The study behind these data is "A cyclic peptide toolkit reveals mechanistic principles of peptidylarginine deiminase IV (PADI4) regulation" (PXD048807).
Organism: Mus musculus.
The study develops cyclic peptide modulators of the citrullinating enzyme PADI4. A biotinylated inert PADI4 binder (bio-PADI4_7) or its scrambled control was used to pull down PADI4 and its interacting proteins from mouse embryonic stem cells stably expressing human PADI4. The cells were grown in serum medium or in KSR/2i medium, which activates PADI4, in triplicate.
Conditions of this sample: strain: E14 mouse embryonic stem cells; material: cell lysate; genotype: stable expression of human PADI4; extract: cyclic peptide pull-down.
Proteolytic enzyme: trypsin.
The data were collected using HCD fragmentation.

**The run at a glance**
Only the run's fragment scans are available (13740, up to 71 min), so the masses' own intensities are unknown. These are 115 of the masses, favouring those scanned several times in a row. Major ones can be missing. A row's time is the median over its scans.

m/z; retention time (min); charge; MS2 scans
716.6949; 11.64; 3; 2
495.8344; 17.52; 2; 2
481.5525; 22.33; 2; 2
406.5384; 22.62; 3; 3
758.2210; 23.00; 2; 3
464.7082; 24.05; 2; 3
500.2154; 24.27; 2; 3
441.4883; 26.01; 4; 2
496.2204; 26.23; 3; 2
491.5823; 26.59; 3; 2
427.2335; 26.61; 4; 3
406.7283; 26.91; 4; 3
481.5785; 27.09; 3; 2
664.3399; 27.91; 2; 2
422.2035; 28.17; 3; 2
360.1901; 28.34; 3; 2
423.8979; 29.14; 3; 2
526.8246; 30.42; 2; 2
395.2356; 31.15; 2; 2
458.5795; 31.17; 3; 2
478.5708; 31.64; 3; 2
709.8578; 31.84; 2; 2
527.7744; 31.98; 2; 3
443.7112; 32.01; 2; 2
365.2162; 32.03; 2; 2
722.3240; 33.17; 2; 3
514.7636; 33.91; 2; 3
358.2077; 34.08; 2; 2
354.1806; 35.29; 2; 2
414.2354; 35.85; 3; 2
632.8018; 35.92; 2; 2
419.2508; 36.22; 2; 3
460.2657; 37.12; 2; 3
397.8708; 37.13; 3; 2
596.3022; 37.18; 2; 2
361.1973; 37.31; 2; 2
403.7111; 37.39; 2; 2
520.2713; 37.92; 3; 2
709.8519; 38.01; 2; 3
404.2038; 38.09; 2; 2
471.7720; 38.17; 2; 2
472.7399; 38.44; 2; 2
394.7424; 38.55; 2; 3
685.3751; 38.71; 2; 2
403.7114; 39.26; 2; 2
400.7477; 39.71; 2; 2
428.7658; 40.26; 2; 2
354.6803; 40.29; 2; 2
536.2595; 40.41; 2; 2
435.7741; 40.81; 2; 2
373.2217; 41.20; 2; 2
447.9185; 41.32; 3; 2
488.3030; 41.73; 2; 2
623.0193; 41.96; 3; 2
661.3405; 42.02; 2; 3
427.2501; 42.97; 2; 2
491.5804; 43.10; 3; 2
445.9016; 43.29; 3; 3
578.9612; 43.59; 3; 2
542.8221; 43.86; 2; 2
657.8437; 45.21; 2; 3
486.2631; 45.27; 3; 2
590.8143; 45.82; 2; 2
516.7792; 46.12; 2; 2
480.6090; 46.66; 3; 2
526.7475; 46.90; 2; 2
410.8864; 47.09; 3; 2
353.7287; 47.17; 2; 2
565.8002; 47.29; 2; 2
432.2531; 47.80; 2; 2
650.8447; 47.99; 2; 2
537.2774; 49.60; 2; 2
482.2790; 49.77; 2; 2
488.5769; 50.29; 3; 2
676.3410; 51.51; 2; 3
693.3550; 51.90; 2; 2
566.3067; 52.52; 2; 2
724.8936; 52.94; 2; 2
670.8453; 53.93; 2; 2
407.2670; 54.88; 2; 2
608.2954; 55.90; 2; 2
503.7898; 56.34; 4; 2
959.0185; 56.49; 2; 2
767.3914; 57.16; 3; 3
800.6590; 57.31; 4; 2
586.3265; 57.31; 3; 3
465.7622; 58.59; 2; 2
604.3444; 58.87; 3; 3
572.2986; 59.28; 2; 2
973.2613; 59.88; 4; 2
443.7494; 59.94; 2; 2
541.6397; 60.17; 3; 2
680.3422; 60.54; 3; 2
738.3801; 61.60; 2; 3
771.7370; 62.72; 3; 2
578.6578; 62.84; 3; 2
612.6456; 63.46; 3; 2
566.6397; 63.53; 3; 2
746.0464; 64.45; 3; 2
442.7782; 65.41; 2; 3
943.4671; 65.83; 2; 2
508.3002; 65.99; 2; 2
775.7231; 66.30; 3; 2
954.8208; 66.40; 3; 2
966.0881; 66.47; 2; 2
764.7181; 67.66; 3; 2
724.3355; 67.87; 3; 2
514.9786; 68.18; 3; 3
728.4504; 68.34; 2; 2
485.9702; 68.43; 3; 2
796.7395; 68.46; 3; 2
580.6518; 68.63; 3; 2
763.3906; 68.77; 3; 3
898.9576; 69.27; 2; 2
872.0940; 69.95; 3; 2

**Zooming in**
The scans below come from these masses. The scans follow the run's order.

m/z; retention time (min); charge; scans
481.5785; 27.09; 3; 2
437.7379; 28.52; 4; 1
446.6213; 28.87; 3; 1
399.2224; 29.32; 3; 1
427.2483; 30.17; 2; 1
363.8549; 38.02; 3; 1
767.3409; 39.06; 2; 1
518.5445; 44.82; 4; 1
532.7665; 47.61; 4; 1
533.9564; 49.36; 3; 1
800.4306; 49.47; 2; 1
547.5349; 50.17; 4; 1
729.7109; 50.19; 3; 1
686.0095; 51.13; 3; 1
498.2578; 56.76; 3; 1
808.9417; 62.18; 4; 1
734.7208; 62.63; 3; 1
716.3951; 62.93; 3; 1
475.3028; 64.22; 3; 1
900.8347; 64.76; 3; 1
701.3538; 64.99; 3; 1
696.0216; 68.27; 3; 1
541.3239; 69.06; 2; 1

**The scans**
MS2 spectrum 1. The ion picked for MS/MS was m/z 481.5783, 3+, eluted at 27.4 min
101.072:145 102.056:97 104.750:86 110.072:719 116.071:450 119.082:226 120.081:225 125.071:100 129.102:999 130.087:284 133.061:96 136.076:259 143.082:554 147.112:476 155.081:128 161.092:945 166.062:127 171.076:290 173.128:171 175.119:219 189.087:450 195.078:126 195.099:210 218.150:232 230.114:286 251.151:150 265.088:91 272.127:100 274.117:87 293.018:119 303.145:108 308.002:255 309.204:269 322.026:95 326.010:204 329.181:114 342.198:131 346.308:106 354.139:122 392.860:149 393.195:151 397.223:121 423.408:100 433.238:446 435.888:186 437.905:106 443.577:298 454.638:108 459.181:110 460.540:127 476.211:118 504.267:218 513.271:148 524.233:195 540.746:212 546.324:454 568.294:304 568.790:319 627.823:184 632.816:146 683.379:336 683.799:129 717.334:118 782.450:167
Sequence: TSTQENVHLSQAK
Posterior probability: 99%
Assigned peaks:
101.072 145 Q immonium
102.056 97 E immonium
104.750 86 unassigned
110.072 719 H immonium
116.071 450 unassigned
119.082 226 unassigned
120.081 225 unassigned
125.071 100 unassigned
129.102 999 y1-H2O+
130.087 284 y1-NH3+
133.061 96 unassigned
136.076 259 unassigned
143.082 554 unassigned
147.112 476 y1+
155.081 128 unassigned
161.092 945 a2+
166.062 127 unassigned
171.076 290 b2-H2O+
173.128 171 unassigned
175.119 219 unassigned
189.087 450 b2+
195.078 126 unassigned
195.099 210 unassigned
218.150 232 y2+
230.114 286 int TQ
251.151 150 int HL
265.088 91 unassigned
272.127 100 b3-H2O+
274.117 87 unassigned
293.018 119 unassigned
303.145 108 unassigned
308.002 255 unassigned
309.204 269 unassigned
322.026 95 unassigned
326.010 204 unassigned
329.181 114 y3-NH3+
342.198 131 y6++
346.308 106 unassigned
354.139 122 unassigned
392.860 149 unassigned
393.195 151 unassigned
397.223 121 unassigned
423.408 100 unassigned
433.238 446 y4+
435.888 186 unassigned
437.905 106 unassigned
443.577 298 unassigned
454.638 108 unassigned
459.181 110 unassigned
460.540 127 unassigned
476.211 118 unassigned
504.267 218 y9-H2O++
513.271 148 y9++
524.233 195 unassigned
540.746 212 b10-NH3++
546.324 454 y5+
568.294 304 y10-H2O++
568.790 319 y10-NH3++
627.823 184 y11++
632.816 146 unassigned
683.379 336 y6+
683.799 129 unassigned
717.334 118 unassigned
782.450 167 y7+

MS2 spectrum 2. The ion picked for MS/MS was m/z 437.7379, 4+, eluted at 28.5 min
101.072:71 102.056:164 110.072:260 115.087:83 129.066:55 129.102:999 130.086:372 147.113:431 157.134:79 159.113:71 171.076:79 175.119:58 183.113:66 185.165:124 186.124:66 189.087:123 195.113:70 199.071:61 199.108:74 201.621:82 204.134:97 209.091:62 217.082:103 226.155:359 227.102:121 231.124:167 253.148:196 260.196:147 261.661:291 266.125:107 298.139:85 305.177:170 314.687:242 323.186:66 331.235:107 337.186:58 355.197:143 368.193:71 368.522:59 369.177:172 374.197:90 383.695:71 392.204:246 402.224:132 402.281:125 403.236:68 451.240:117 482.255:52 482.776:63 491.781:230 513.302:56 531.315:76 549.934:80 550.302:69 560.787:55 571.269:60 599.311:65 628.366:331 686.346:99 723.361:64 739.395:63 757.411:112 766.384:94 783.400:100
Sequence: GKHQVSEPKEPEAAIK
Posterior probability: 99%
Assigned peaks:
101.072 71 Q immonium
102.056 164 E immonium
110.072 260 H immonium
115.087 83 unassigned
129.066 55 unassigned
129.102 999 y1-H2O+
130.086 372 y1-NH3+
147.113 431 y1+
157.134 79 unassigned
159.113 71 unassigned
171.076 79 unassigned
175.119 58 unassigned
183.113 66 unassigned
185.165 124 unassigned
186.124 66 b2+
189.087 123 unassigned
195.113 70 unassigned
199.071 61 unassigned
199.108 74 unassigned
201.621 82 unassigned
204.134 97 unassigned
209.091 62 unassigned
217.082 103 unassigned
226.155 359 unassigned
227.102 121 unassigned
231.124 167 unassigned
253.148 196 unassigned
260.196 147 y2+
261.661 291 unassigned
266.125 107 unassigned
298.139 85 int PEA
305.177 170 b3-H2O+
314.687 242 y6++
323.186 66 b3+
331.235 107 y3+
337.186 58 int EPK-H2O
355.197 143 int EPK
368.193 71 unassigned
368.522 59 unassigned
369.177 172 int PEAA
374.197 90 b10+++
383.695 71 b7++
392.204 246 unassigned
402.224 132 unassigned
402.281 125 unassigned
403.236 68 unassigned
451.240 117 b4+
482.255 52 unassigned
482.776 63 y9-H2O++
491.781 230 y9++
513.302 56 y5-H2O+
531.315 76 y5+
549.934 80 unassigned
550.302 69 b5+
560.787 55 b10++
571.269 60 unassigned
599.311 65 unassigned
628.366 331 y6+
686.346 99 unassigned
723.361 64 unassigned
739.395 63 y7-H2O+
757.411 112 y7+
766.384 94 b7+
783.400 100 unassigned

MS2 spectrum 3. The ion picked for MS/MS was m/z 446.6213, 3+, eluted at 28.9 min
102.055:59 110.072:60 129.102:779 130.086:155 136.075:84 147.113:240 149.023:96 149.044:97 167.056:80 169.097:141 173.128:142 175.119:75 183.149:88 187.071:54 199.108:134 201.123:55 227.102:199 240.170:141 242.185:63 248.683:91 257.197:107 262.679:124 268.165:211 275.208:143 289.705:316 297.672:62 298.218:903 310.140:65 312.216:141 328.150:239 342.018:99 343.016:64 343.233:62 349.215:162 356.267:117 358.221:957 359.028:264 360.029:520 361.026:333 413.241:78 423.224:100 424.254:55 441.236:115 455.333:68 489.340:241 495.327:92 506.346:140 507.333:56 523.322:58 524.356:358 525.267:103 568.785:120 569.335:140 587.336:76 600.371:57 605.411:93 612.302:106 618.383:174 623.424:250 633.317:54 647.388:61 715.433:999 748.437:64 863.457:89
Sequence: IGKKPVAKMPLR
Posterior probability: 30%
Assigned peaks:
102.055 59 unassigned
110.072 60 unassigned
129.102 779 unassigned
130.086 155 unassigned
136.075 84 unassigned
147.113 240 unassigned
149.023 96 unassigned
149.044 97 unassigned
167.056 80 unassigned
169.097 141 unassigned
173.128 142 unassigned
175.119 75 y1+
183.149 88 unassigned
187.071 54 unassigned
199.108 134 unassigned
201.123 55 unassigned
227.102 199 unassigned
240.170 141 unassigned
242.185 63 unassigned
248.683 91 unassigned
257.197 107 unassigned
262.679 124 b5++
268.165 211 int PVA
275.208 143 unassigned
289.705 316 unassigned
297.672 62 unassigned
298.218 903 unassigned
310.140 65 unassigned
312.216 141 b6++
328.150 239 unassigned
342.018 99 unassigned
343.016 64 unassigned
343.233 62 unassigned
349.215 162 unassigned
356.267 117 unassigned
358.221 957 y6++
359.028 264 unassigned
360.029 520 unassigned
361.026 333 unassigned
413.241 78 unassigned
423.224 100 unassigned
424.254 55 unassigned
441.236 115 unassigned
455.333 68 unassigned
489.340 241 unassigned
495.327 92 unassigned
506.346 140 b5-H2O+
507.333 56 b5-NH3+
523.322 58 unassigned
524.356 358 b5+
525.267 103 unassigned
568.785 120 unassigned
569.335 140 unassigned
587.336 76 unassigned
600.371 57 unassigned
605.411 93 b6-H2O+
612.302 106 unassigned
618.383 174 unassigned
623.424 250 b6+
633.317 54 unassigned
647.388 61 unassigned
715.433 999 y6+
748.437 64 unassigned
863.457 89 unassigned

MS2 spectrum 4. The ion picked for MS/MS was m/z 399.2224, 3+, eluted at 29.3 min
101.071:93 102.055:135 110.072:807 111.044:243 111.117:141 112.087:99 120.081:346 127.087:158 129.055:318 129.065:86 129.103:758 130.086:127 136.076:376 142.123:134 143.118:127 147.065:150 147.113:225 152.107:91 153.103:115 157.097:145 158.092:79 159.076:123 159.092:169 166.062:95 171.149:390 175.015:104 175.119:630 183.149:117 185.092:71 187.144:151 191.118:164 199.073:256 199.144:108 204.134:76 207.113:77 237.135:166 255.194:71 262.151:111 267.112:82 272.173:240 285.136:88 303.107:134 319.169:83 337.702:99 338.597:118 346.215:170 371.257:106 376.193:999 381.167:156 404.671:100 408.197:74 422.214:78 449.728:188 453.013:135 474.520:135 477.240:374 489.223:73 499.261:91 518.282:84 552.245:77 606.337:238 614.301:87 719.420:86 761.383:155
Sequence: VVVHGNLTGGSR
Posterior probability: 99%
Assigned peaks:
101.071 93 unassigned
102.055 135 unassigned
110.072 807 H immonium
111.044 243 unassigned
111.117 141 unassigned
112.087 99 R-NH3 immonium
120.081 346 unassigned
127.087 158 unassigned
129.055 318 unassigned
129.065 86 unassigned
129.103 758 unassigned
130.086 127 unassigned
136.076 376 unassigned
142.123 134 unassigned
143.118 127 unassigned
147.065 150 unassigned
147.113 225 unassigned
152.107 91 unassigned
153.103 115 unassigned
157.097 145 unassigned
158.092 79 y1-NH3+
159.076 123 unassigned
159.092 169 unassigned
166.062 95 unassigned
171.149 390 a2+
175.015 104 unassigned
175.119 630 y1+
183.149 117 unassigned
185.092 71 unassigned
187.144 151 unassigned
191.118 164 unassigned
199.073 256 unassigned
199.144 108 b2+
204.134 76 unassigned
207.113 77 unassigned
237.135 166 unassigned
255.194 71 unassigned
262.151 111 y2+
267.112 82 unassigned
272.173 240 unassigned
285.136 88 unassigned
303.107 134 unassigned
319.169 83 y3+
337.702 99 unassigned
338.597 118 unassigned
346.215 170 unassigned
371.257 106 unassigned
376.193 999 y4+
381.167 156 unassigned
404.671 100 unassigned
408.197 74 int VHGN
422.214 78 int HGNL
449.728 188 y9++
453.013 135 unassigned
474.520 135 unassigned
477.240 374 y5+
489.223 73 unassigned
499.261 91 y10++
518.282 84 unassigned
552.245 77 unassigned
606.337 238 b6+
614.301 87 unassigned
719.420 86 b7+
761.383 155 y8+

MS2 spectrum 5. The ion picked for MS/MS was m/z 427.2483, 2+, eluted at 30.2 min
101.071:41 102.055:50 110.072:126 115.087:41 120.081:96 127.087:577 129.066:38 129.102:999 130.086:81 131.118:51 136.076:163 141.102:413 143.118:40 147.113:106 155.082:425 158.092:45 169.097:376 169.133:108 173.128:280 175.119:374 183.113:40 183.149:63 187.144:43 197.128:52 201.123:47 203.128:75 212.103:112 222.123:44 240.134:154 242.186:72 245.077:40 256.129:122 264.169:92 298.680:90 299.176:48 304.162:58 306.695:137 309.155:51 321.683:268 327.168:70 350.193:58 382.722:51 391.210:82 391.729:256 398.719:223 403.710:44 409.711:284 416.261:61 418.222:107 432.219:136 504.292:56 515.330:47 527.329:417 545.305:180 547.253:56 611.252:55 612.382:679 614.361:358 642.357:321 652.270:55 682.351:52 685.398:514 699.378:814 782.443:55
Sequence: APASPAAIR
Posterior probability: 99%
Assigned peaks:
101.071 41 unassigned
102.055 50 unassigned
110.072 126 unassigned
115.087 41 unassigned
120.081 96 unassigned
127.087 577 unassigned
129.066 38 unassigned
129.102 999 unassigned
130.086 81 unassigned
131.118 51 unassigned
136.076 163 unassigned
141.102 413 a2+
143.118 40 unassigned
147.113 106 unassigned
155.082 425 unassigned
158.092 45 y1-NH3+
169.097 376 b2+
169.133 108 unassigned
173.128 280 unassigned
175.119 374 y1+
183.113 40 unassigned
183.149 63 unassigned
187.144 43 unassigned
197.128 52 unassigned
201.123 47 unassigned
203.128 75 unassigned
212.103 112 unassigned
222.123 44 b3-H2O+
240.134 154 b3+
242.186 72 unassigned
245.077 40 unassigned
256.129 122 int PAS
264.169 92 y5++
298.680 90 y6-H2O++
299.176 48 unassigned
304.162 58 unassigned
306.695 137 unassigned
309.155 51 b4-H2O+
321.683 268 unassigned
327.168 70 b4+
350.193 58 unassigned
382.722 51 y8-H2O++
391.210 82 unassigned
391.729 256 y8++
398.719 223 unassigned
403.710 44 unassigned
409.711 284 unassigned
416.261 61 unassigned
418.222 107 unassigned
432.219 136 unassigned
504.292 56 unassigned
515.330 47 unassigned
527.329 417 y5+
545.305 180 unassigned
547.253 56 unassigned
611.252 55 unassigned
612.382 679 unassigned
614.361 358 y6+
642.357 321 unassigned
652.270 55 unassigned
682.351 52 unassigned
685.398 514 y7+
699.378 814 unassigned
782.443 55 unassigned

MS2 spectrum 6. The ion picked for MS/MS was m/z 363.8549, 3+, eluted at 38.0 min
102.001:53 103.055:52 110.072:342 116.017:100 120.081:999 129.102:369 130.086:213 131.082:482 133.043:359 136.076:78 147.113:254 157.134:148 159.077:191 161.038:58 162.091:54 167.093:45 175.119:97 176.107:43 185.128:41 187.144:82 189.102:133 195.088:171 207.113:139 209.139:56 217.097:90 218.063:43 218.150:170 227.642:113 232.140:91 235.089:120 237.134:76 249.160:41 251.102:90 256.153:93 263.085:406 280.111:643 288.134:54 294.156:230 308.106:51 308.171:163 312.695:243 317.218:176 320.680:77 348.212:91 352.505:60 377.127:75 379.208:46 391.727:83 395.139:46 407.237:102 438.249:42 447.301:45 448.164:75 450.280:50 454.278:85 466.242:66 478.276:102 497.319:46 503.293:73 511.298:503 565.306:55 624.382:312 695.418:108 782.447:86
Sequence: C[Carbamidomethyl]FSALGHVAK
Posterior probability: 99%
Assigned peaks:
102.001 53 unassigned
103.055 52 unassigned
110.072 342 H immonium
116.017 100 unassigned
120.081 999 F immonium
129.102 369 y1-H2O+
130.086 213 y1-NH3+
131.082 482 int SA-CO
133.043 359 a1+
136.076 78 unassigned
147.113 254 y1+
157.134 148 int AL-CO
159.077 191 int SA
161.038 58 unassigned
162.091 54 unassigned
167.093 45 int GH-CO
175.119 97 unassigned
176.107 43 unassigned
185.128 41 int AL
187.144 82 unassigned
189.102 133 unassigned
195.088 171 int GH
207.113 139 unassigned
209.139 56 int HV-CO
217.097 90 unassigned
218.063 43 unassigned
218.150 170 y2+
227.642 113 y4++
232.140 91 unassigned
235.089 120 unassigned
237.134 76 int HV
249.160 41 unassigned
251.102 90 unassigned
256.153 93 y5++
263.085 406 unassigned
280.111 643 a2+
288.134 54 unassigned
294.156 230 int GHV
308.106 51 b2+
308.171 163 int LGH
312.695 243 y6++
317.218 176 y3+
320.680 77 unassigned
348.212 91 y7++
352.505 60 unassigned
377.127 75 b3-H2O+
379.208 46 int ALGH
391.727 83 y8++
395.139 46 b3+
407.237 102 int LGHV
438.249 42 unassigned
447.301 45 unassigned
448.164 75 b4-H2O+
450.280 50 unassigned
454.278 85 y4+
466.242 66 unassigned
478.276 102 unassigned
497.319 46 unassigned
503.293 73 unassigned
511.298 503 y5+
565.306 55 unassigned
624.382 312 y6+
695.418 108 y7+
782.447 86 y8+

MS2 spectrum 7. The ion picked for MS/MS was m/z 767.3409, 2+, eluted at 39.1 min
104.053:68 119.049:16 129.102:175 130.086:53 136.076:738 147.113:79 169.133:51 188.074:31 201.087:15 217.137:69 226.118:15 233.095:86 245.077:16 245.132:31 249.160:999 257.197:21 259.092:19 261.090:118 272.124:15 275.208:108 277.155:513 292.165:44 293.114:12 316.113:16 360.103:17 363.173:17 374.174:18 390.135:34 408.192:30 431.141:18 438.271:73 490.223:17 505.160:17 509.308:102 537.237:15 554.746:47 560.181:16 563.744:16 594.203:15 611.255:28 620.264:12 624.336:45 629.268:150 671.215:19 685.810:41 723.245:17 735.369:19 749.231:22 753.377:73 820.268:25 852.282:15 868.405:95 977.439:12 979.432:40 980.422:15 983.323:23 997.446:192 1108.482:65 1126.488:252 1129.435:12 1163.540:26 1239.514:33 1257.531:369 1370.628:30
Sequence: YLMEEDEDAYKK
Posterior probability: 99%
Assigned peaks:
104.053 68 M immonium
119.049 16 unassigned
129.102 175 y1-H2O+
130.086 53 y1-NH3+
136.076 738 Y immonium
147.113 79 y1+
169.133 51 unassigned
188.074 31 unassigned
201.087 15 unassigned
217.137 69 int LM-CO
226.118 15 unassigned
233.095 86 int ME-CO
245.077 16 int ED
245.132 31 int LM
249.160 999 a2+
257.197 21 y2-H2O+
259.092 19 int EE
261.090 118 int ME
272.124 15 unassigned
275.208 108 y2+
277.155 513 b2+
292.165 44 int YK
293.114 12 unassigned
316.113 16 int EDA
360.103 17 int DED
363.173 17 unassigned
374.174 18 int LME
390.135 34 int MEE
408.192 30 b3+
431.141 18 int DEDA
438.271 73 y3+
490.223 17 y8-H2O++
505.160 17 int MEED
509.308 102 y4+
537.237 15 b4+
554.746 47 y9-H2O++
560.181 16 unassigned
563.744 16 y9++
594.203 15 unassigned
611.255 28 unassigned
620.264 12 y10-H2O++
624.336 45 y5+
629.268 150 y10++
671.215 19 unassigned
685.810 41 y11++
723.245 17 unassigned
735.369 19 y6-H2O+
749.231 22 unassigned
753.377 73 y6+
820.268 25 unassigned
852.282 15 unassigned
868.405 95 y7+
977.439 12 unassigned
979.432 40 y8-H2O+
980.422 15 y8-NH3+
983.323 23 unassigned
997.446 192 y8+
1108.482 65 y9-H2O+
1126.488 252 y9+
1129.435 12 unassigned
1163.540 26 unassigned
1239.514 33 y10-H2O+
1257.531 369 y10+
1370.628 30 unassigned

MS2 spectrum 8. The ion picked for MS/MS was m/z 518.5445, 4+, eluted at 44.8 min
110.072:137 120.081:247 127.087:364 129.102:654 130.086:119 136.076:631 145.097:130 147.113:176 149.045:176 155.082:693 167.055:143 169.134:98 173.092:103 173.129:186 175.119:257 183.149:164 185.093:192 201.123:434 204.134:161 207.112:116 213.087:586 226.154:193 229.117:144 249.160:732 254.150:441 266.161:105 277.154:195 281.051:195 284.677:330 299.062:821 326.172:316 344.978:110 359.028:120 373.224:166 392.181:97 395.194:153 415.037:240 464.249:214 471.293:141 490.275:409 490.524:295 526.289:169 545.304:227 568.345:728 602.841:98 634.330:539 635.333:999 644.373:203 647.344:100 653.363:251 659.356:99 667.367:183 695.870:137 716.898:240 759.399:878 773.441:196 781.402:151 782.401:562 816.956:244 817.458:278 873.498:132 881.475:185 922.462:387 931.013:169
Sequence: LPDLSLVENKEHKPGPIGK
Posterior probability: 99%
Assigned peaks:
110.072 137 H immonium
120.081 247 unassigned
127.087 364 unassigned
129.102 654 y1-H2O+
130.086 119 y1-NH3+
136.076 631 unassigned
145.097 130 unassigned
147.113 176 y1+
149.045 176 unassigned
155.082 693 unassigned
167.055 143 unassigned
169.134 98 unassigned
173.092 103 unassigned
173.129 186 unassigned
175.119 257 unassigned
183.149 164 a2+
185.093 192 unassigned
201.123 434 unassigned
204.134 161 y2+
207.112 116 unassigned
213.087 586 unassigned
226.154 193 unassigned
229.117 144 unassigned
249.160 732 unassigned
254.150 441 unassigned
266.161 105 unassigned
277.154 195 unassigned
281.051 195 unassigned
284.677 330 y6++
299.062 821 unassigned
326.172 316 b3+
344.978 110 unassigned
359.028 120 unassigned
373.224 166 unassigned
392.181 97 unassigned
395.194 153 unassigned
415.037 240 unassigned
464.249 214 unassigned
471.293 141 y5+
490.275 409 y18++++
490.524 295 y18++++ isotope
526.289 169 b5+
545.304 227 unassigned
568.345 728 y6+
602.841 98 y11++
634.330 539 unassigned
635.333 999 unassigned
644.373 203 unassigned
647.344 100 unassigned
653.363 251 y18+++
659.356 99 unassigned
667.367 183 y12++
695.870 137 unassigned
716.898 240 y13++
759.399 878 unassigned
773.441 196 y14++
781.402 151 unassigned
782.401 562 unassigned
816.956 244 y15++
817.458 278 y15++ isotope
873.498 132 y16++
881.475 185 unassigned
922.462 387 unassigned
931.013 169 y17++

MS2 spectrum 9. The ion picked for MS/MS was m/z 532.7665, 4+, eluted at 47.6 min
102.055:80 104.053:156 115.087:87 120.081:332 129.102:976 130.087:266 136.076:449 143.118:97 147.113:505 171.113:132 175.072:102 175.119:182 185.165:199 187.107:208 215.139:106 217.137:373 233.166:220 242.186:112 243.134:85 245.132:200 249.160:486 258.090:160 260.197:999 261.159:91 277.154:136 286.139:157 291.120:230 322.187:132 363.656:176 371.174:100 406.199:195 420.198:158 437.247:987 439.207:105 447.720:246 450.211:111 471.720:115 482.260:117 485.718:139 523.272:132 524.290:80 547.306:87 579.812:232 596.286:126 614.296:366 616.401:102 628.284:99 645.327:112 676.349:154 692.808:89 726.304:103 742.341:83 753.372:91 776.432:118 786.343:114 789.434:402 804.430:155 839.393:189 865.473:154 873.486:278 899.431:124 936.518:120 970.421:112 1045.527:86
Sequence: DSKHEELMLGDPC[Carbamidomethyl]LKDLK
Posterior probability: 99%
Assigned peaks:
102.055 80 E immonium
104.053 156 M immonium
115.087 87 unassigned
120.081 332 unassigned
129.102 976 y1-H2O+
130.087 266 y1-NH3+
136.076 449 unassigned
143.118 97 unassigned
147.113 505 y1+
171.113 132 unassigned
175.072 102 a2+
175.119 182 unassigned
185.165 199 unassigned
187.107 208 unassigned
215.139 106 unassigned
217.137 373 unassigned
233.166 220 unassigned
242.186 112 y2-H2O+
243.134 85 unassigned
245.132 200 unassigned
249.160 486 unassigned
258.090 160 unassigned
260.197 999 y2+
261.159 91 unassigned
277.154 136 unassigned
286.139 157 int LGD
291.120 230 unassigned
322.187 132 unassigned
363.656 176 b6++
371.174 100 int PC[Carbamidomethyl]L
406.199 195 unassigned
420.198 158 b7++
437.247 987 y7++
439.207 105 unassigned
447.720 246 unassigned
450.211 111 b4-H2O+
471.720 115 unassigned
482.260 117 unassigned
485.718 139 b8++
523.272 132 y9++
524.290 80 unassigned
547.306 87 unassigned
579.812 232 y10++
596.286 126 unassigned
614.296 366 int PC[Carbamidomethyl]LKD
616.401 102 y5+
628.284 99 b11++
645.327 112 y11++
676.349 154 unassigned
692.808 89 unassigned
726.304 103 b6+
742.341 83 unassigned
753.372 91 unassigned
776.432 118 y6+
786.343 114 unassigned
789.434 402 unassigned
804.430 155 unassigned
839.393 189 b7+
865.473 154 unassigned
873.486 278 y7+
899.431 124 unassigned
936.518 120 unassigned
970.421 112 b8+
1045.527 86 y9+

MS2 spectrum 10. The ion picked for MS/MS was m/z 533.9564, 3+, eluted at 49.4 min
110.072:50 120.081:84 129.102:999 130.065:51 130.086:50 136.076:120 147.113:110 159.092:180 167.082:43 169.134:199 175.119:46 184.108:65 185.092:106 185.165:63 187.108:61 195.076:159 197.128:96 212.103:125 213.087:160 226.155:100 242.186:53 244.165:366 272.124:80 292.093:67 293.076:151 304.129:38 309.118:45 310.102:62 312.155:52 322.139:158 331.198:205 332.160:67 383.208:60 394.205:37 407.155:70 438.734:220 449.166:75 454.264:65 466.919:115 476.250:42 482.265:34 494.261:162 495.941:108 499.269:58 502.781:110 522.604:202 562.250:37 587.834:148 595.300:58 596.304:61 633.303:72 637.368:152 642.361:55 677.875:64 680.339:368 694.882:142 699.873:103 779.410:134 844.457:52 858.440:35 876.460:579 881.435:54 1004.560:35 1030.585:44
Sequence: NPDVGLKPVWYSPK
Posterior probability: 99%
Assigned peaks:
110.072 50 unassigned
120.081 84 unassigned
129.102 999 y1-H2O+
130.065 51 unassigned
130.086 50 y1-NH3+
136.076 120 Y immonium
147.113 110 y1+
159.092 180 W immonium
167.082 43 int SP-H2O
169.134 199 int PV-CO
175.119 46 unassigned
184.108 65 a2+
185.092 106 int SP
185.165 63 unassigned
187.108 61 unassigned
195.076 159 b2-NH3+
197.128 96 int PV
212.103 125 b2+
213.087 160 int PD
226.155 100 y2-H2O+
242.186 53 int LK
244.165 366 y2+
272.124 80 int DVG
292.093 67 unassigned
293.076 151 unassigned
304.129 38 unassigned
309.118 45 b3-H2O+
310.102 62 b3-NH3+
312.155 52 int PDV
322.139 158 unassigned
331.198 205 y3+
332.160 67 y5-NH3++
383.208 60 int PVW
394.205 37 unassigned
407.155 70 unassigned
438.734 220 y7++
449.166 75 unassigned
454.264 65 unassigned
466.919 115 unassigned
476.250 42 y4-H2O+
482.265 34 unassigned
494.261 162 y4+
495.941 108 y13+++
499.269 58 unassigned
502.781 110 y8++
522.604 202 unassigned
562.250 37 unassigned
587.834 148 y10++
595.300 58 unassigned
596.304 61 b6+
633.303 72 int PVWYS
637.368 152 y11++
642.361 55 unassigned
677.875 64 unassigned
680.339 368 y5+
694.882 142 y12++
699.873 103 unassigned
779.410 134 y6+
844.457 52 unassigned
858.440 35 unassigned
876.460 579 y7+
881.435 54 unassigned
1004.560 35 y8+
1030.585 44 unassigned

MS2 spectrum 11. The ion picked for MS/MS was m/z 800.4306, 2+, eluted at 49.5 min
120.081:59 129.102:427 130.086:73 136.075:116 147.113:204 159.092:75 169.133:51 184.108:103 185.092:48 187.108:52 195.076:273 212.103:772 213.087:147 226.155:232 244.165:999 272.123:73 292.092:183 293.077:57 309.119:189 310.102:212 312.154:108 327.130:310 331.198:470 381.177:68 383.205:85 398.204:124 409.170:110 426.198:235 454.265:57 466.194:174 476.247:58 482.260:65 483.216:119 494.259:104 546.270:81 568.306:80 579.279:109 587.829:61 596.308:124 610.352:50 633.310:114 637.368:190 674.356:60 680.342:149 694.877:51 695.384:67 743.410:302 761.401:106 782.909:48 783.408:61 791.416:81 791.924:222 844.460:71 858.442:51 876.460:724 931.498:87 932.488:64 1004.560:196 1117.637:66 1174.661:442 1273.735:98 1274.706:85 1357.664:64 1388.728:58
Same neutral mass as scan 10, at another charge and at about the same time. Recurring here: that scan's y3+, y4+, y5+, y7+, y8+, y10++, y11++ and y12++.
Sequence: NPDVGLKPVWYSPK
Posterior probability: 99%
Assigned peaks:
120.081 59 unassigned
129.102 427 y1-H2O+
130.086 73 y1-NH3+
136.075 116 Y immonium
147.113 204 y1+
159.092 75 W immonium
169.133 51 unassigned
184.108 103 a2+
185.092 48 int SP
187.108 52 unassigned
195.076 273 b2-NH3+
212.103 772 b2+
213.087 147 int PD
226.155 232 y2-H2O+
244.165 999 y2+
272.123 73 int DVG
292.092 183 unassigned
293.077 57 unassigned
309.119 189 b3-H2O+
310.102 212 b3-NH3+
312.154 108 int PDV
327.130 310 b3+
331.198 470 y3+
381.177 68 unassigned
383.205 85 int PVW
398.204 124 a4+
409.170 110 b4-NH3+
426.198 235 b4+
454.265 57 unassigned
466.194 174 b5-NH3+
476.247 58 y4-H2O+
482.260 65 int PDVGL
483.216 119 b5+
494.259 104 y4+
546.270 81 int PVWY
568.306 80 a6+
579.279 109 b6-NH3+
587.829 61 y10++
596.308 124 b6+
610.352 50 int PDVGLK
633.310 114 unassigned
637.368 190 y11++
674.356 60 unassigned
680.342 149 y5+
694.877 51 y12++
695.384 67 y12++ isotope
743.410 302 y13++
761.401 106 y6-H2O+
782.909 48 unassigned
783.408 61 unassigned
791.416 81 precursor-H2O++
791.924 222 precursor-NH3++
844.460 71 unassigned
858.442 51 y7-H2O+
876.460 724 y7+
931.498 87 unassigned
932.488 64 unassigned
1004.560 196 y8+
1117.637 66 y9+
1174.661 442 y10+
1273.735 98 y11+
1274.706 85 unassigned
1357.664 64 unassigned
1388.728 58 unassigned

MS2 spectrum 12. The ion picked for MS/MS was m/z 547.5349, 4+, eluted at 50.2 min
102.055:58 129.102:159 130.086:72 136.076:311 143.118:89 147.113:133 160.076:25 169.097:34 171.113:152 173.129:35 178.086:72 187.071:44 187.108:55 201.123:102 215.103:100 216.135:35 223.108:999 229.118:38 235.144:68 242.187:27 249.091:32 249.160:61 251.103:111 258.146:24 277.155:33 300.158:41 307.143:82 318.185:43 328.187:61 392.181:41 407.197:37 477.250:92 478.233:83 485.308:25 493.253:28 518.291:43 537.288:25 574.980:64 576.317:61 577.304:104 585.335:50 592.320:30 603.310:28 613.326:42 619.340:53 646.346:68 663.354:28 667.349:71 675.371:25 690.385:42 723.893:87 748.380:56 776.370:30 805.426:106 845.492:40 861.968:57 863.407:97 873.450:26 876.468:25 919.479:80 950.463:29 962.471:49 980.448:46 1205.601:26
Sequence: SYVDLYLKDKVDETGNSLK
Posterior probability: 99%
Assigned peaks:
102.055 58 E immonium
129.102 159 y1-H2O+
130.086 72 y1-NH3+
136.076 311 Y immonium
143.118 89 unassigned
147.113 133 y1+
160.076 25 unassigned
169.097 34 unassigned
171.113 152 unassigned
173.129 35 int SL-CO
178.086 72 unassigned
187.071 44 unassigned
187.108 55 int VD-CO
201.123 102 int SL
215.103 100 int VD
216.135 35 unassigned
223.108 999 a2+
229.118 38 int DL
235.144 68 unassigned
242.187 27 y2-H2O+
249.091 32 unassigned
249.160 61 int LY-CO
251.103 111 b2+
258.146 24 unassigned
277.155 33 int LY
300.158 41 unassigned
307.143 82 unassigned
318.185 43 unassigned
328.187 61 int VDL
392.181 41 int DLY
407.197 37 unassigned
477.250 92 unassigned
478.233 83 unassigned
485.308 25 int LKDK
493.253 28 unassigned
518.291 43 y5+
537.288 25 y14+++
574.980 64 y15+++
576.317 61 unassigned
577.304 104 unassigned
585.335 50 unassigned
592.320 30 unassigned
603.310 28 y11++
613.326 42 b10++
619.340 53 y6+
646.346 68 y17+++
663.354 28 unassigned
667.349 71 y12++
675.371 25 unassigned
690.385 42 unassigned
723.893 87 y13++
748.380 56 y7+
776.370 30 unassigned
805.426 106 y14++
845.492 40 unassigned
861.968 57 y15++
863.407 97 y8+
873.450 26 unassigned
876.468 25 unassigned
919.479 80 y16++
950.463 29 unassigned
962.471 49 y9+
980.448 46 unassigned
1205.601 26 y11+

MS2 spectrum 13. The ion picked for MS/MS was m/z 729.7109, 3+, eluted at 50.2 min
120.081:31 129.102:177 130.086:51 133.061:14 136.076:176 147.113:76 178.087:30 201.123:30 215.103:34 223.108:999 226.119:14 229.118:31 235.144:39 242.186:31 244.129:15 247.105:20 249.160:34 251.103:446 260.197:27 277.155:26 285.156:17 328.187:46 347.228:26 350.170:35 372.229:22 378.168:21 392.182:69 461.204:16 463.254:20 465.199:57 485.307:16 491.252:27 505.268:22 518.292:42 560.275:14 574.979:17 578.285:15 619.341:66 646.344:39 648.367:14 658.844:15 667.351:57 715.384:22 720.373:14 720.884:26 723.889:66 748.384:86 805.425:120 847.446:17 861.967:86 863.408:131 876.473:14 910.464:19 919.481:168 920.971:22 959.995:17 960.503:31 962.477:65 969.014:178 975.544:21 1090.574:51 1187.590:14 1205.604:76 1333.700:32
Same neutral mass as scan 12, at another charge and at about the same time. Recurring here: scan 12's y9+, y11+, y12++, y13++, y14++, y15++, y16++ and y17+++.
Sequence: SYVDLYLKDKVDETGNSLK
Posterior probability: 99%
Assigned peaks:
120.081 31 unassigned
129.102 177 y1-H2O+
130.086 51 y1-NH3+
133.061 14 unassigned
136.076 176 Y immonium
147.113 76 y1+
178.087 30 unassigned
201.123 30 int SL
215.103 34 int VD
223.108 999 a2+
226.119 14 unassigned
229.118 31 int DL
235.144 39 unassigned
242.186 31 y2-H2O+
244.129 15 int KD
247.105 20 unassigned
249.160 34 int LY-CO
251.103 446 b2+
260.197 27 y2+
277.155 26 int LY
285.156 17 unassigned
328.187 46 int VDL
347.228 26 y3+
350.170 35 b3+
372.229 22 unassigned
378.168 21 int YVD
392.182 69 int DLY
461.204 16 unassigned
463.254 20 unassigned
465.199 57 b4+
485.307 16 int LKDK
491.252 27 int YVDL
505.268 22 int DLYL
518.292 42 y5+
560.275 14 b5-H2O+
574.979 17 unassigned
578.285 15 b5+
619.341 66 y6+
646.344 39 y17+++
648.367 14 unassigned
658.844 15 y12-NH3++
667.351 57 y12++
715.384 22 y13-NH3++
720.373 14 b12++
720.884 26 unassigned
723.889 66 y13++
748.384 86 y7+
805.425 120 y14++
847.446 17 unassigned
861.967 86 y15++
863.408 131 y8+
876.473 14 unassigned
910.464 19 y16-H2O++
919.481 168 y16++
920.971 22 unassigned
959.995 17 unassigned
960.503 31 y17-NH3++
962.477 65 y9+
969.014 178 y17++
975.544 21 unassigned
1090.574 51 y10+
1187.590 14 y11-H2O+
1205.604 76 y11+
1333.700 32 y12+

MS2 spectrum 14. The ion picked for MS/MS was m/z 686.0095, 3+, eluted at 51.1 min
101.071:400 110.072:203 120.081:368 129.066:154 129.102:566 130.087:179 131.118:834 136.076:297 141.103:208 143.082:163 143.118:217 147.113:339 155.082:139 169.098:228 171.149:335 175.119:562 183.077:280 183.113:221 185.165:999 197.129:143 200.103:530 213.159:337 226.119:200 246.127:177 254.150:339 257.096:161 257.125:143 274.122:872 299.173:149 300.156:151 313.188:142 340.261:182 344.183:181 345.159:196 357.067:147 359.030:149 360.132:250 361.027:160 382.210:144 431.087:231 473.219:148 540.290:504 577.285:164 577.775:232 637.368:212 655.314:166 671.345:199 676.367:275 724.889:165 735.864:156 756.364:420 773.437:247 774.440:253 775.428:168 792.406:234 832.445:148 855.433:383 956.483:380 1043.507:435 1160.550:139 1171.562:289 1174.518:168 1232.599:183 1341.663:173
Sequence: LC[Carbamidomethyl]AQLEGLQSTVTDHVER
Posterior probability: 99%
Assigned peaks:
101.071 400 Q immonium
110.072 203 H immonium
120.081 368 unassigned
129.066 154 unassigned
129.102 566 unassigned
130.087 179 unassigned
131.118 834 unassigned
136.076 297 unassigned
141.103 208 unassigned
143.082 163 unassigned
143.118 217 unassigned
147.113 339 unassigned
155.082 139 unassigned
169.098 228 unassigned
171.149 335 unassigned
175.119 562 y1+
183.077 280 unassigned
183.113 221 unassigned
185.165 999 unassigned
197.129 143 unassigned
200.103 530 unassigned
213.159 337 unassigned
226.119 200 unassigned
246.127 177 a2+
254.150 339 unassigned
257.096 161 unassigned
257.125 143 unassigned
274.122 872 b2+
299.173 149 int GLQ
300.156 151 int LEG
313.188 142 int AQL
340.261 182 unassigned
344.183 181 unassigned
345.159 196 b3+
357.067 147 unassigned
359.030 149 unassigned
360.132 250 int C[Carbamidomethyl]AQ
361.027 160 unassigned
382.210 144 unassigned
431.087 231 unassigned
473.219 148 b4+
540.290 504 y4+
577.285 164 y10-H2O++
577.775 232 y10-NH3++
637.368 212 unassigned
655.314 166 y5+
671.345 199 y12++
676.367 275 unassigned
724.889 165 unassigned
735.864 156 y13++
756.364 420 y6+
773.437 247 unassigned
774.440 253 unassigned
775.428 168 unassigned
792.406 234 y14++
832.445 148 unassigned
855.433 383 y7+
956.483 380 y8+
1043.507 435 y9+
1160.550 139 unassigned
1171.562 289 y10+
1174.518 168 unassigned
1232.599 183 unassigned
1341.663 173 unassigned

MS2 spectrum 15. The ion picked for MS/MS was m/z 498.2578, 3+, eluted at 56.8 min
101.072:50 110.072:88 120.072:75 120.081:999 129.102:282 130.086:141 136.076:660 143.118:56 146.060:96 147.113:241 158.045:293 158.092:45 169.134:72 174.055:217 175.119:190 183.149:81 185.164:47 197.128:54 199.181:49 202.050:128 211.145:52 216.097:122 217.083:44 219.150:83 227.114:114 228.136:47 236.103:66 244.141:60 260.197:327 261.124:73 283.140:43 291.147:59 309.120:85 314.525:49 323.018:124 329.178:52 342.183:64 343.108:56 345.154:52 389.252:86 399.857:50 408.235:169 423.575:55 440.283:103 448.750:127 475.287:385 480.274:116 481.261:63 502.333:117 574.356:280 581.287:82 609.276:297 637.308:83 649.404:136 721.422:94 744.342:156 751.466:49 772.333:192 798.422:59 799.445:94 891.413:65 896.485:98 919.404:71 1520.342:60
Sequence: SRFW[Dioxidation]YFVSQLK
Posterior probability: 90%
Assigned peaks:
101.072 50 Q immonium
110.072 88 unassigned
120.072 75 unassigned
120.081 999 F immonium
129.102 282 y1-H2O+
130.086 141 y1-NH3+
136.076 660 Y immonium
143.118 56 unassigned
146.060 96 unassigned
147.113 241 y1+
158.045 293 unassigned
158.092 45 unassigned
169.134 72 unassigned
174.055 217 unassigned
175.119 190 unassigned
183.149 81 unassigned
185.164 47 unassigned
197.128 54 unassigned
199.181 49 unassigned
202.050 128 unassigned
211.145 52 unassigned
216.097 122 int SQ
217.083 44 unassigned
219.150 83 unassigned
227.114 114 b2-NH3+
228.136 47 unassigned
236.103 66 unassigned
244.141 60 b2+
260.197 327 y2+
261.124 73 unassigned
283.140 43 unassigned
291.147 59 unassigned
309.120 85 unassigned
314.525 49 unassigned
323.018 124 unassigned
329.178 52 unassigned
342.183 64 unassigned
343.108 56 unassigned
345.154 52 unassigned
389.252 86 unassigned
399.857 50 unassigned
408.235 169 unassigned
423.575 55 unassigned
440.283 103 unassigned
448.750 127 unassigned
475.287 385 y4+
480.274 116 unassigned
481.261 63 unassigned
502.333 117 unassigned
574.356 280 y5+
581.287 82 a4+
609.276 297 b4+
637.308 83 unassigned
649.404 136 unassigned
721.422 94 y6+
744.342 156 a5+
751.466 49 unassigned
772.333 192 b5+
798.422 59 unassigned
799.445 94 unassigned
891.413 65 a6+
896.485 98 unassigned
919.404 71 b6+
1520.342 60 unassigned

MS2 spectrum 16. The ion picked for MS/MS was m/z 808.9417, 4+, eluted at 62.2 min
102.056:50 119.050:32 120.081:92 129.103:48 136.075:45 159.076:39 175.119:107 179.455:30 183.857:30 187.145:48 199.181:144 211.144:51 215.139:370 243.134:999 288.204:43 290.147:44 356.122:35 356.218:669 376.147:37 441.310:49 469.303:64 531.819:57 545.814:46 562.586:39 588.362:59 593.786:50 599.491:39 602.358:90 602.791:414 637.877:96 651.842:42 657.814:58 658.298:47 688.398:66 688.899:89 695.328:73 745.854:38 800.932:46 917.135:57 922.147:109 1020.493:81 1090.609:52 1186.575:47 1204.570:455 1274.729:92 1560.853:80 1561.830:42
Sequence: LELLPDTLLRPSPLLATGQPSGSEDLTKDR
Posterior probability: 90%
Assigned peaks:
102.056 50 E immonium
119.050 32 unassigned
120.081 92 unassigned
129.103 48 unassigned
136.075 45 unassigned
159.076 39 int TG
175.119 107 y1+
179.455 30 unassigned
183.857 30 unassigned
187.145 48 unassigned
199.181 144 unassigned
211.144 51 int LP
215.139 370 a2+
243.134 999 b2+
288.204 43 unassigned
290.147 44 y2+
356.122 35 unassigned
356.218 669 b3+
376.147 37 unassigned
441.310 49 unassigned
469.303 64 b4+
531.819 57 unassigned
545.814 46 unassigned
562.586 39 unassigned
588.362 59 unassigned
593.786 50 y11-H2O++
599.491 39 unassigned
602.358 90 unassigned
602.791 414 y11++
637.877 96 unassigned
651.842 42 unassigned
657.814 58 y12-H2O++
658.298 47 y12-NH3++
688.398 66 unassigned
688.899 89 unassigned
695.328 73 y13++
745.854 38 y14++
800.932 46 unassigned
917.135 57 unassigned
922.147 109 y26+++
1020.493 81 y9+
1090.609 52 unassigned
1186.575 47 y11-H2O+
1204.570 455 y11+
1274.729 92 unassigned
1560.853 80 unassigned
1561.830 42 unassigned

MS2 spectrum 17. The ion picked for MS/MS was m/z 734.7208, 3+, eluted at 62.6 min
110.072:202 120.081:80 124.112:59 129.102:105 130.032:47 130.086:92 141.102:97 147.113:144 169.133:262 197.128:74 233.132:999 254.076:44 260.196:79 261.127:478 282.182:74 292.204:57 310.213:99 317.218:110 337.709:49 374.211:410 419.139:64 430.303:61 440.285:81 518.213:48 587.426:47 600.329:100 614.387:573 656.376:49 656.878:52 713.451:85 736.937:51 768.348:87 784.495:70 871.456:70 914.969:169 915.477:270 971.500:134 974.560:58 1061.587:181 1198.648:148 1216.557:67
Sequence: M[Oxidation]LISSEDVLHSW[Trp->Kynurenin]AVPSLGLK
Posterior probability: 90%
Assigned peaks:
110.072 202 H immonium
120.081 80 unassigned
124.112 59 unassigned
129.102 105 y1-H2O+
130.032 47 unassigned
130.086 92 y1-NH3+
141.102 97 unassigned
147.113 144 y1+
169.133 262 unassigned
197.128 74 b2-CH4SO+
233.132 999 a2+
254.076 44 unassigned
260.196 79 y2+
261.127 478 b2+
282.182 74 unassigned
292.204 57 unassigned
310.213 99 b3-CH4SO+
317.218 110 y3+
337.709 49 unassigned
374.211 410 b3+
419.139 64 int SSED
430.303 61 y4+
440.285 81 unassigned
518.213 48 unassigned
587.426 47 unassigned
600.329 100 unassigned
614.387 573 y6+
656.376 49 y12++
656.878 52 y12++ isotope
713.451 85 y7+
736.937 51 unassigned
768.348 87 unassigned
784.495 70 y8+
871.456 70 y16++
914.969 169 y17++
915.477 270 y17++ isotope
971.500 134 y18++
974.560 58 y9+
1061.587 181 y10+
1198.648 148 y11+
1216.557 67 unassigned

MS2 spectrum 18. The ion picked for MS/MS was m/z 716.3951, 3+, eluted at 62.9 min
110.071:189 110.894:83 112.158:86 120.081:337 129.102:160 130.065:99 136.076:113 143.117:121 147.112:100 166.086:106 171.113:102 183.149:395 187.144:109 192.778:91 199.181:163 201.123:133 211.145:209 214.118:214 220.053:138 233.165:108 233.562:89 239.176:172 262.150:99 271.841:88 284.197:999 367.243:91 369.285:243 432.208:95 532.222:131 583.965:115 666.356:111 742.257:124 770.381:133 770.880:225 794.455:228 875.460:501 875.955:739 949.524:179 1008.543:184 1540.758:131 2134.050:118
Sequence: no confident match

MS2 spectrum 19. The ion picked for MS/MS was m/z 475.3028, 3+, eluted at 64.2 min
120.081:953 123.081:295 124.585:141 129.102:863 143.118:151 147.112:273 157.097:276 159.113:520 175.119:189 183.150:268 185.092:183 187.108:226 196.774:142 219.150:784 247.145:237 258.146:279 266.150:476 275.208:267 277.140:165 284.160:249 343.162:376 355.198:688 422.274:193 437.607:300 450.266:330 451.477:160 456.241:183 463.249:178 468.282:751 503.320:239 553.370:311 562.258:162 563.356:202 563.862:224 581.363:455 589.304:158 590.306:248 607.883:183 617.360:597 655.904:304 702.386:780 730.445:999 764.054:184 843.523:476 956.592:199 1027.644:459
Sequence: LPSVALLLNDLKK
Posterior probability: 99%
Assigned peaks:
120.081 953 unassigned
123.081 295 unassigned
124.585 141 unassigned
129.102 863 y1-H2O+
143.118 151 unassigned
147.112 273 y1+
157.097 276 unassigned
159.113 520 unassigned
175.119 189 unassigned
183.150 268 a2+
185.092 183 unassigned
187.108 226 unassigned
196.774 142 unassigned
219.150 784 unassigned
247.145 237 unassigned
258.146 279 int SVA
266.150 476 int PSV-H2O
275.208 267 y2+
277.140 165 unassigned
284.160 249 int PSV
343.162 376 int LND
355.198 688 int PSVA
422.274 193 y7++
437.607 300 y12+++
450.266 330 b5-H2O+
451.477 160 unassigned
456.241 183 int LLND
463.249 178 unassigned
468.282 751 b5+
503.320 239 y4+
553.370 311 a6+
562.258 162 unassigned
563.356 202 b6-H2O+
563.862 224 y10++
581.363 455 b6+
589.304 158 unassigned
590.306 248 unassigned
607.883 183 unassigned
617.360 597 y5+
655.904 304 y12++
702.386 780 unassigned
730.445 999 y6+
764.054 184 unassigned
843.523 476 y7+
956.592 199 unassigned
1027.644 459 y9+

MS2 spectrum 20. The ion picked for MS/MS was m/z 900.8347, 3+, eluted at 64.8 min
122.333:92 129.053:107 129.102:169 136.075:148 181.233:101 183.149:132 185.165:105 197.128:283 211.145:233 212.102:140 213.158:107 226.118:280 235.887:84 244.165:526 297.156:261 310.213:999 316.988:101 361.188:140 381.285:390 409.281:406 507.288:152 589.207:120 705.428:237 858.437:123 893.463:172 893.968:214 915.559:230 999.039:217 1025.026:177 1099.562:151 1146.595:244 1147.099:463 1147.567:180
Sequence: VPLVPQAPLPNIQAYLQSHYQVPK
Posterior probability: 90%
Assigned peaks:
122.333 92 unassigned
129.053 107 unassigned
129.102 169 y1-H2O+
136.075 148 Y immonium
181.233 101 unassigned
183.149 132 int PL-CO
185.165 105 int LV-CO
197.128 283 b2+
211.145 233 int PL
212.102 140 int PN
213.158 107 int LV
226.118 280 int PQ
235.887 84 unassigned
244.165 526 y2+
297.156 261 int PQA
310.213 999 b3+
316.988 101 unassigned
361.188 140 unassigned
381.285 390 a4+
409.281 406 b4+
507.288 152 int PQAPL
589.207 120 unassigned
705.428 237 b7+
858.437 123 y7+
893.463 172 y15++
893.968 214 y15++ isotope
915.559 230 b9+
999.039 217 unassigned
1025.026 177 unassigned
1099.562 151 unassigned
1146.595 244 y20++
1147.099 463 y20++ isotope
1147.567 180 unassigned

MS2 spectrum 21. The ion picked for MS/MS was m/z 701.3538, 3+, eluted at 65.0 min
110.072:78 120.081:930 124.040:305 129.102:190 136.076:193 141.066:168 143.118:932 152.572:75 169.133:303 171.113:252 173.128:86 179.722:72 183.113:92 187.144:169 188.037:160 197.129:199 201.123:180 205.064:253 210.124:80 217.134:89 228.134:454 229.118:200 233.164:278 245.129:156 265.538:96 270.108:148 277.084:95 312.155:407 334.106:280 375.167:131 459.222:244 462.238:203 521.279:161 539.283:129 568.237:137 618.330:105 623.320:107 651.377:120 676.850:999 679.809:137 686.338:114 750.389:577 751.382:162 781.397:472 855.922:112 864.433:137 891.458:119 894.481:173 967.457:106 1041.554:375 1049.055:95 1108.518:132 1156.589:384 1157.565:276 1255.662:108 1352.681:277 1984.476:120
Sequence: GLGM[Oxidation]EVFPVDFIYRPW[Dioxidation]K
Posterior probability: 85%
Assigned peaks:
110.072 78 unassigned
120.081 930 F immonium
124.040 305 unassigned
129.102 190 y1-H2O+
136.076 193 Y immonium
141.066 168 unassigned
143.118 932 a2+
152.572 75 unassigned
169.133 303 int PV-CO
171.113 252 b2+
173.128 86 unassigned
179.722 72 unassigned
183.113 92 unassigned
187.144 169 unassigned
188.037 160 unassigned
197.129 199 int PV
201.123 180 int EV-CO
205.064 253 int GM[Oxidation]
210.124 80 b3-H2O+
217.134 89 int FP-CO
228.134 454 b3+
229.118 200 int EV
233.164 278 unassigned
245.129 156 int FP
265.538 96 unassigned
270.108 148 unassigned
277.084 95 int M[Oxidation]E
312.155 407 int PVD
334.106 280 int GM[Oxidation]E
375.167 131 b4+
459.222 244 int FPVD
462.238 203 y3+
521.279 161 y7++
539.283 129 b6-CH4SO+
568.237 137 unassigned
618.330 105 y4+
623.320 107 unassigned
651.377 120 unassigned
676.850 999 y10++
679.809 137 unassigned
686.338 114 unassigned
750.389 577 y11++
751.382 162 unassigned
781.397 472 y5+
855.922 112 y13-NH3++
864.433 137 y13++
891.458 119 unassigned
894.481 173 y6+
967.457 106 unassigned
1041.554 375 y7+
1049.055 95 unassigned
1108.518 132 unassigned
1156.589 384 y8+
1157.565 276 unassigned
1255.662 108 y9+
1352.681 277 y10+
1984.476 120 unassigned

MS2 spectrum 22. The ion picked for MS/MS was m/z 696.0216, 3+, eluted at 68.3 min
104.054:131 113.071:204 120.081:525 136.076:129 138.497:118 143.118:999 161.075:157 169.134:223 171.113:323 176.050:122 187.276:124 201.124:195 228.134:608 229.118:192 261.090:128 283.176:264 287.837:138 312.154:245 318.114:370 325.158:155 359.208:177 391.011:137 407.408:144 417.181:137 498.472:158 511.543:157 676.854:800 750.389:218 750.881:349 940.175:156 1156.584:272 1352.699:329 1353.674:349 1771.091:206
Sequence: GLGMEVFPVDFIYRPW[Dioxidation]K
Posterior probability: 35%
Assigned peaks:
104.054 131 M immonium
113.071 204 unassigned
120.081 525 F immonium
136.076 129 Y immonium
138.497 118 unassigned
143.118 999 a2+
161.075 157 unassigned
169.134 223 unassigned
171.113 323 b2+
176.050 122 unassigned
187.276 124 unassigned
201.124 195 int EV-CO
228.134 608 b3+
229.118 192 int EV
261.090 128 int ME
283.176 264 unassigned
287.837 138 unassigned
312.154 245 int PVD
318.114 370 int GME
325.158 155 unassigned
359.208 177 unassigned
391.011 137 unassigned
407.408 144 unassigned
417.181 137 int GMEV
498.472 158 unassigned
511.543 157 unassigned
676.854 800 y10++
750.389 218 y11++
750.881 349 unassigned
940.175 156 unassigned
1156.584 272 y8+
1352.699 329 y10+
1353.674 349 unassigned
1771.091 206 unassigned

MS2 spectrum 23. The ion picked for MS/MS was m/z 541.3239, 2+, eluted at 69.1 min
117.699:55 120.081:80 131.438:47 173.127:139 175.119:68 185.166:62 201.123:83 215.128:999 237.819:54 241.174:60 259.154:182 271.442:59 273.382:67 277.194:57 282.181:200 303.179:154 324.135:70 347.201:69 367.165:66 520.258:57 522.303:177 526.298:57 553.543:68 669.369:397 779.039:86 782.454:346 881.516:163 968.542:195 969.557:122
Sequence: ISVLFSFLR
Posterior probability: 99%
Assigned peaks:
117.699 55 unassigned
120.081 80 F immonium
131.438 47 unassigned
173.127 139 a2+
175.119 68 y1+
185.166 62 unassigned
201.123 83 b2+
215.128 999 unassigned
237.819 54 unassigned
241.174 60 unassigned
259.154 182 unassigned
271.442 59 unassigned
273.382 67 unassigned
277.194 57 unassigned
282.181 200 b3-H2O+
303.179 154 unassigned
324.135 70 unassigned
347.201 69 unassigned
367.165 66 unassigned
520.258 57 unassigned
522.303 177 y4+
526.298 57 unassigned
553.543 68 unassigned
669.369 397 y5+
779.039 86 unassigned
782.454 346 y6+
881.516 163 y7+
968.542 195 y8+
969.557 122 unassigned

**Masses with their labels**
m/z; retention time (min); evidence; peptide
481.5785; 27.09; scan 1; TSTQENVHLSQAK
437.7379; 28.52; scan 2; GKHQVSEPKEPEAAIK
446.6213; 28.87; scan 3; IGKKPVAKMPLR (only a guess)
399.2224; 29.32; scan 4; VVVHGNLTGGSR
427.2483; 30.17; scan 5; APASPAAIR
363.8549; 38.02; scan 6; C[Carbamidomethyl]FSALGHVAK
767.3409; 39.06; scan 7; YLMEEDEDAYKK
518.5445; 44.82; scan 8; LPDLSLVENKEHKPGPIGK
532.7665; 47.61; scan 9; DSKHEELMLGDPC[Carbamidomethyl]LKDLK
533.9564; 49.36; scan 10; NPDVGLKPVWYSPK
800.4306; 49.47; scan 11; NPDVGLKPVWYSPK
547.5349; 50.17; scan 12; SYVDLYLKDKVDETGNSLK
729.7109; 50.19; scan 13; SYVDLYLKDKVDETGNSLK
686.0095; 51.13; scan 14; LC[Carbamidomethyl]AQLEGLQSTVTDHVER
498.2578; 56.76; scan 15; SRFW[Dioxidation]YFVSQLK
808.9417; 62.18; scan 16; LELLPDTLLRPSPLLATGQPSGSEDLTKDR
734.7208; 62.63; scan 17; M[Oxidation]LISSEDVLHSW[Trp->Kynurenin]AVPSLGLK
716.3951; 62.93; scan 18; unlabelled
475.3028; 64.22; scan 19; LPSVALLLNDLKK
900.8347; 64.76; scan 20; VPLVPQAPLPNIQAYLQSHYQVPK
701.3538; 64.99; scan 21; GLGM[Oxidation]EVFPVDFIYRPW[Dioxidation]K
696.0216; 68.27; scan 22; GLGMEVFPVDFIYRPW[Dioxidation]K (only a guess)
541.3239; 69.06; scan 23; ISVLFSFLR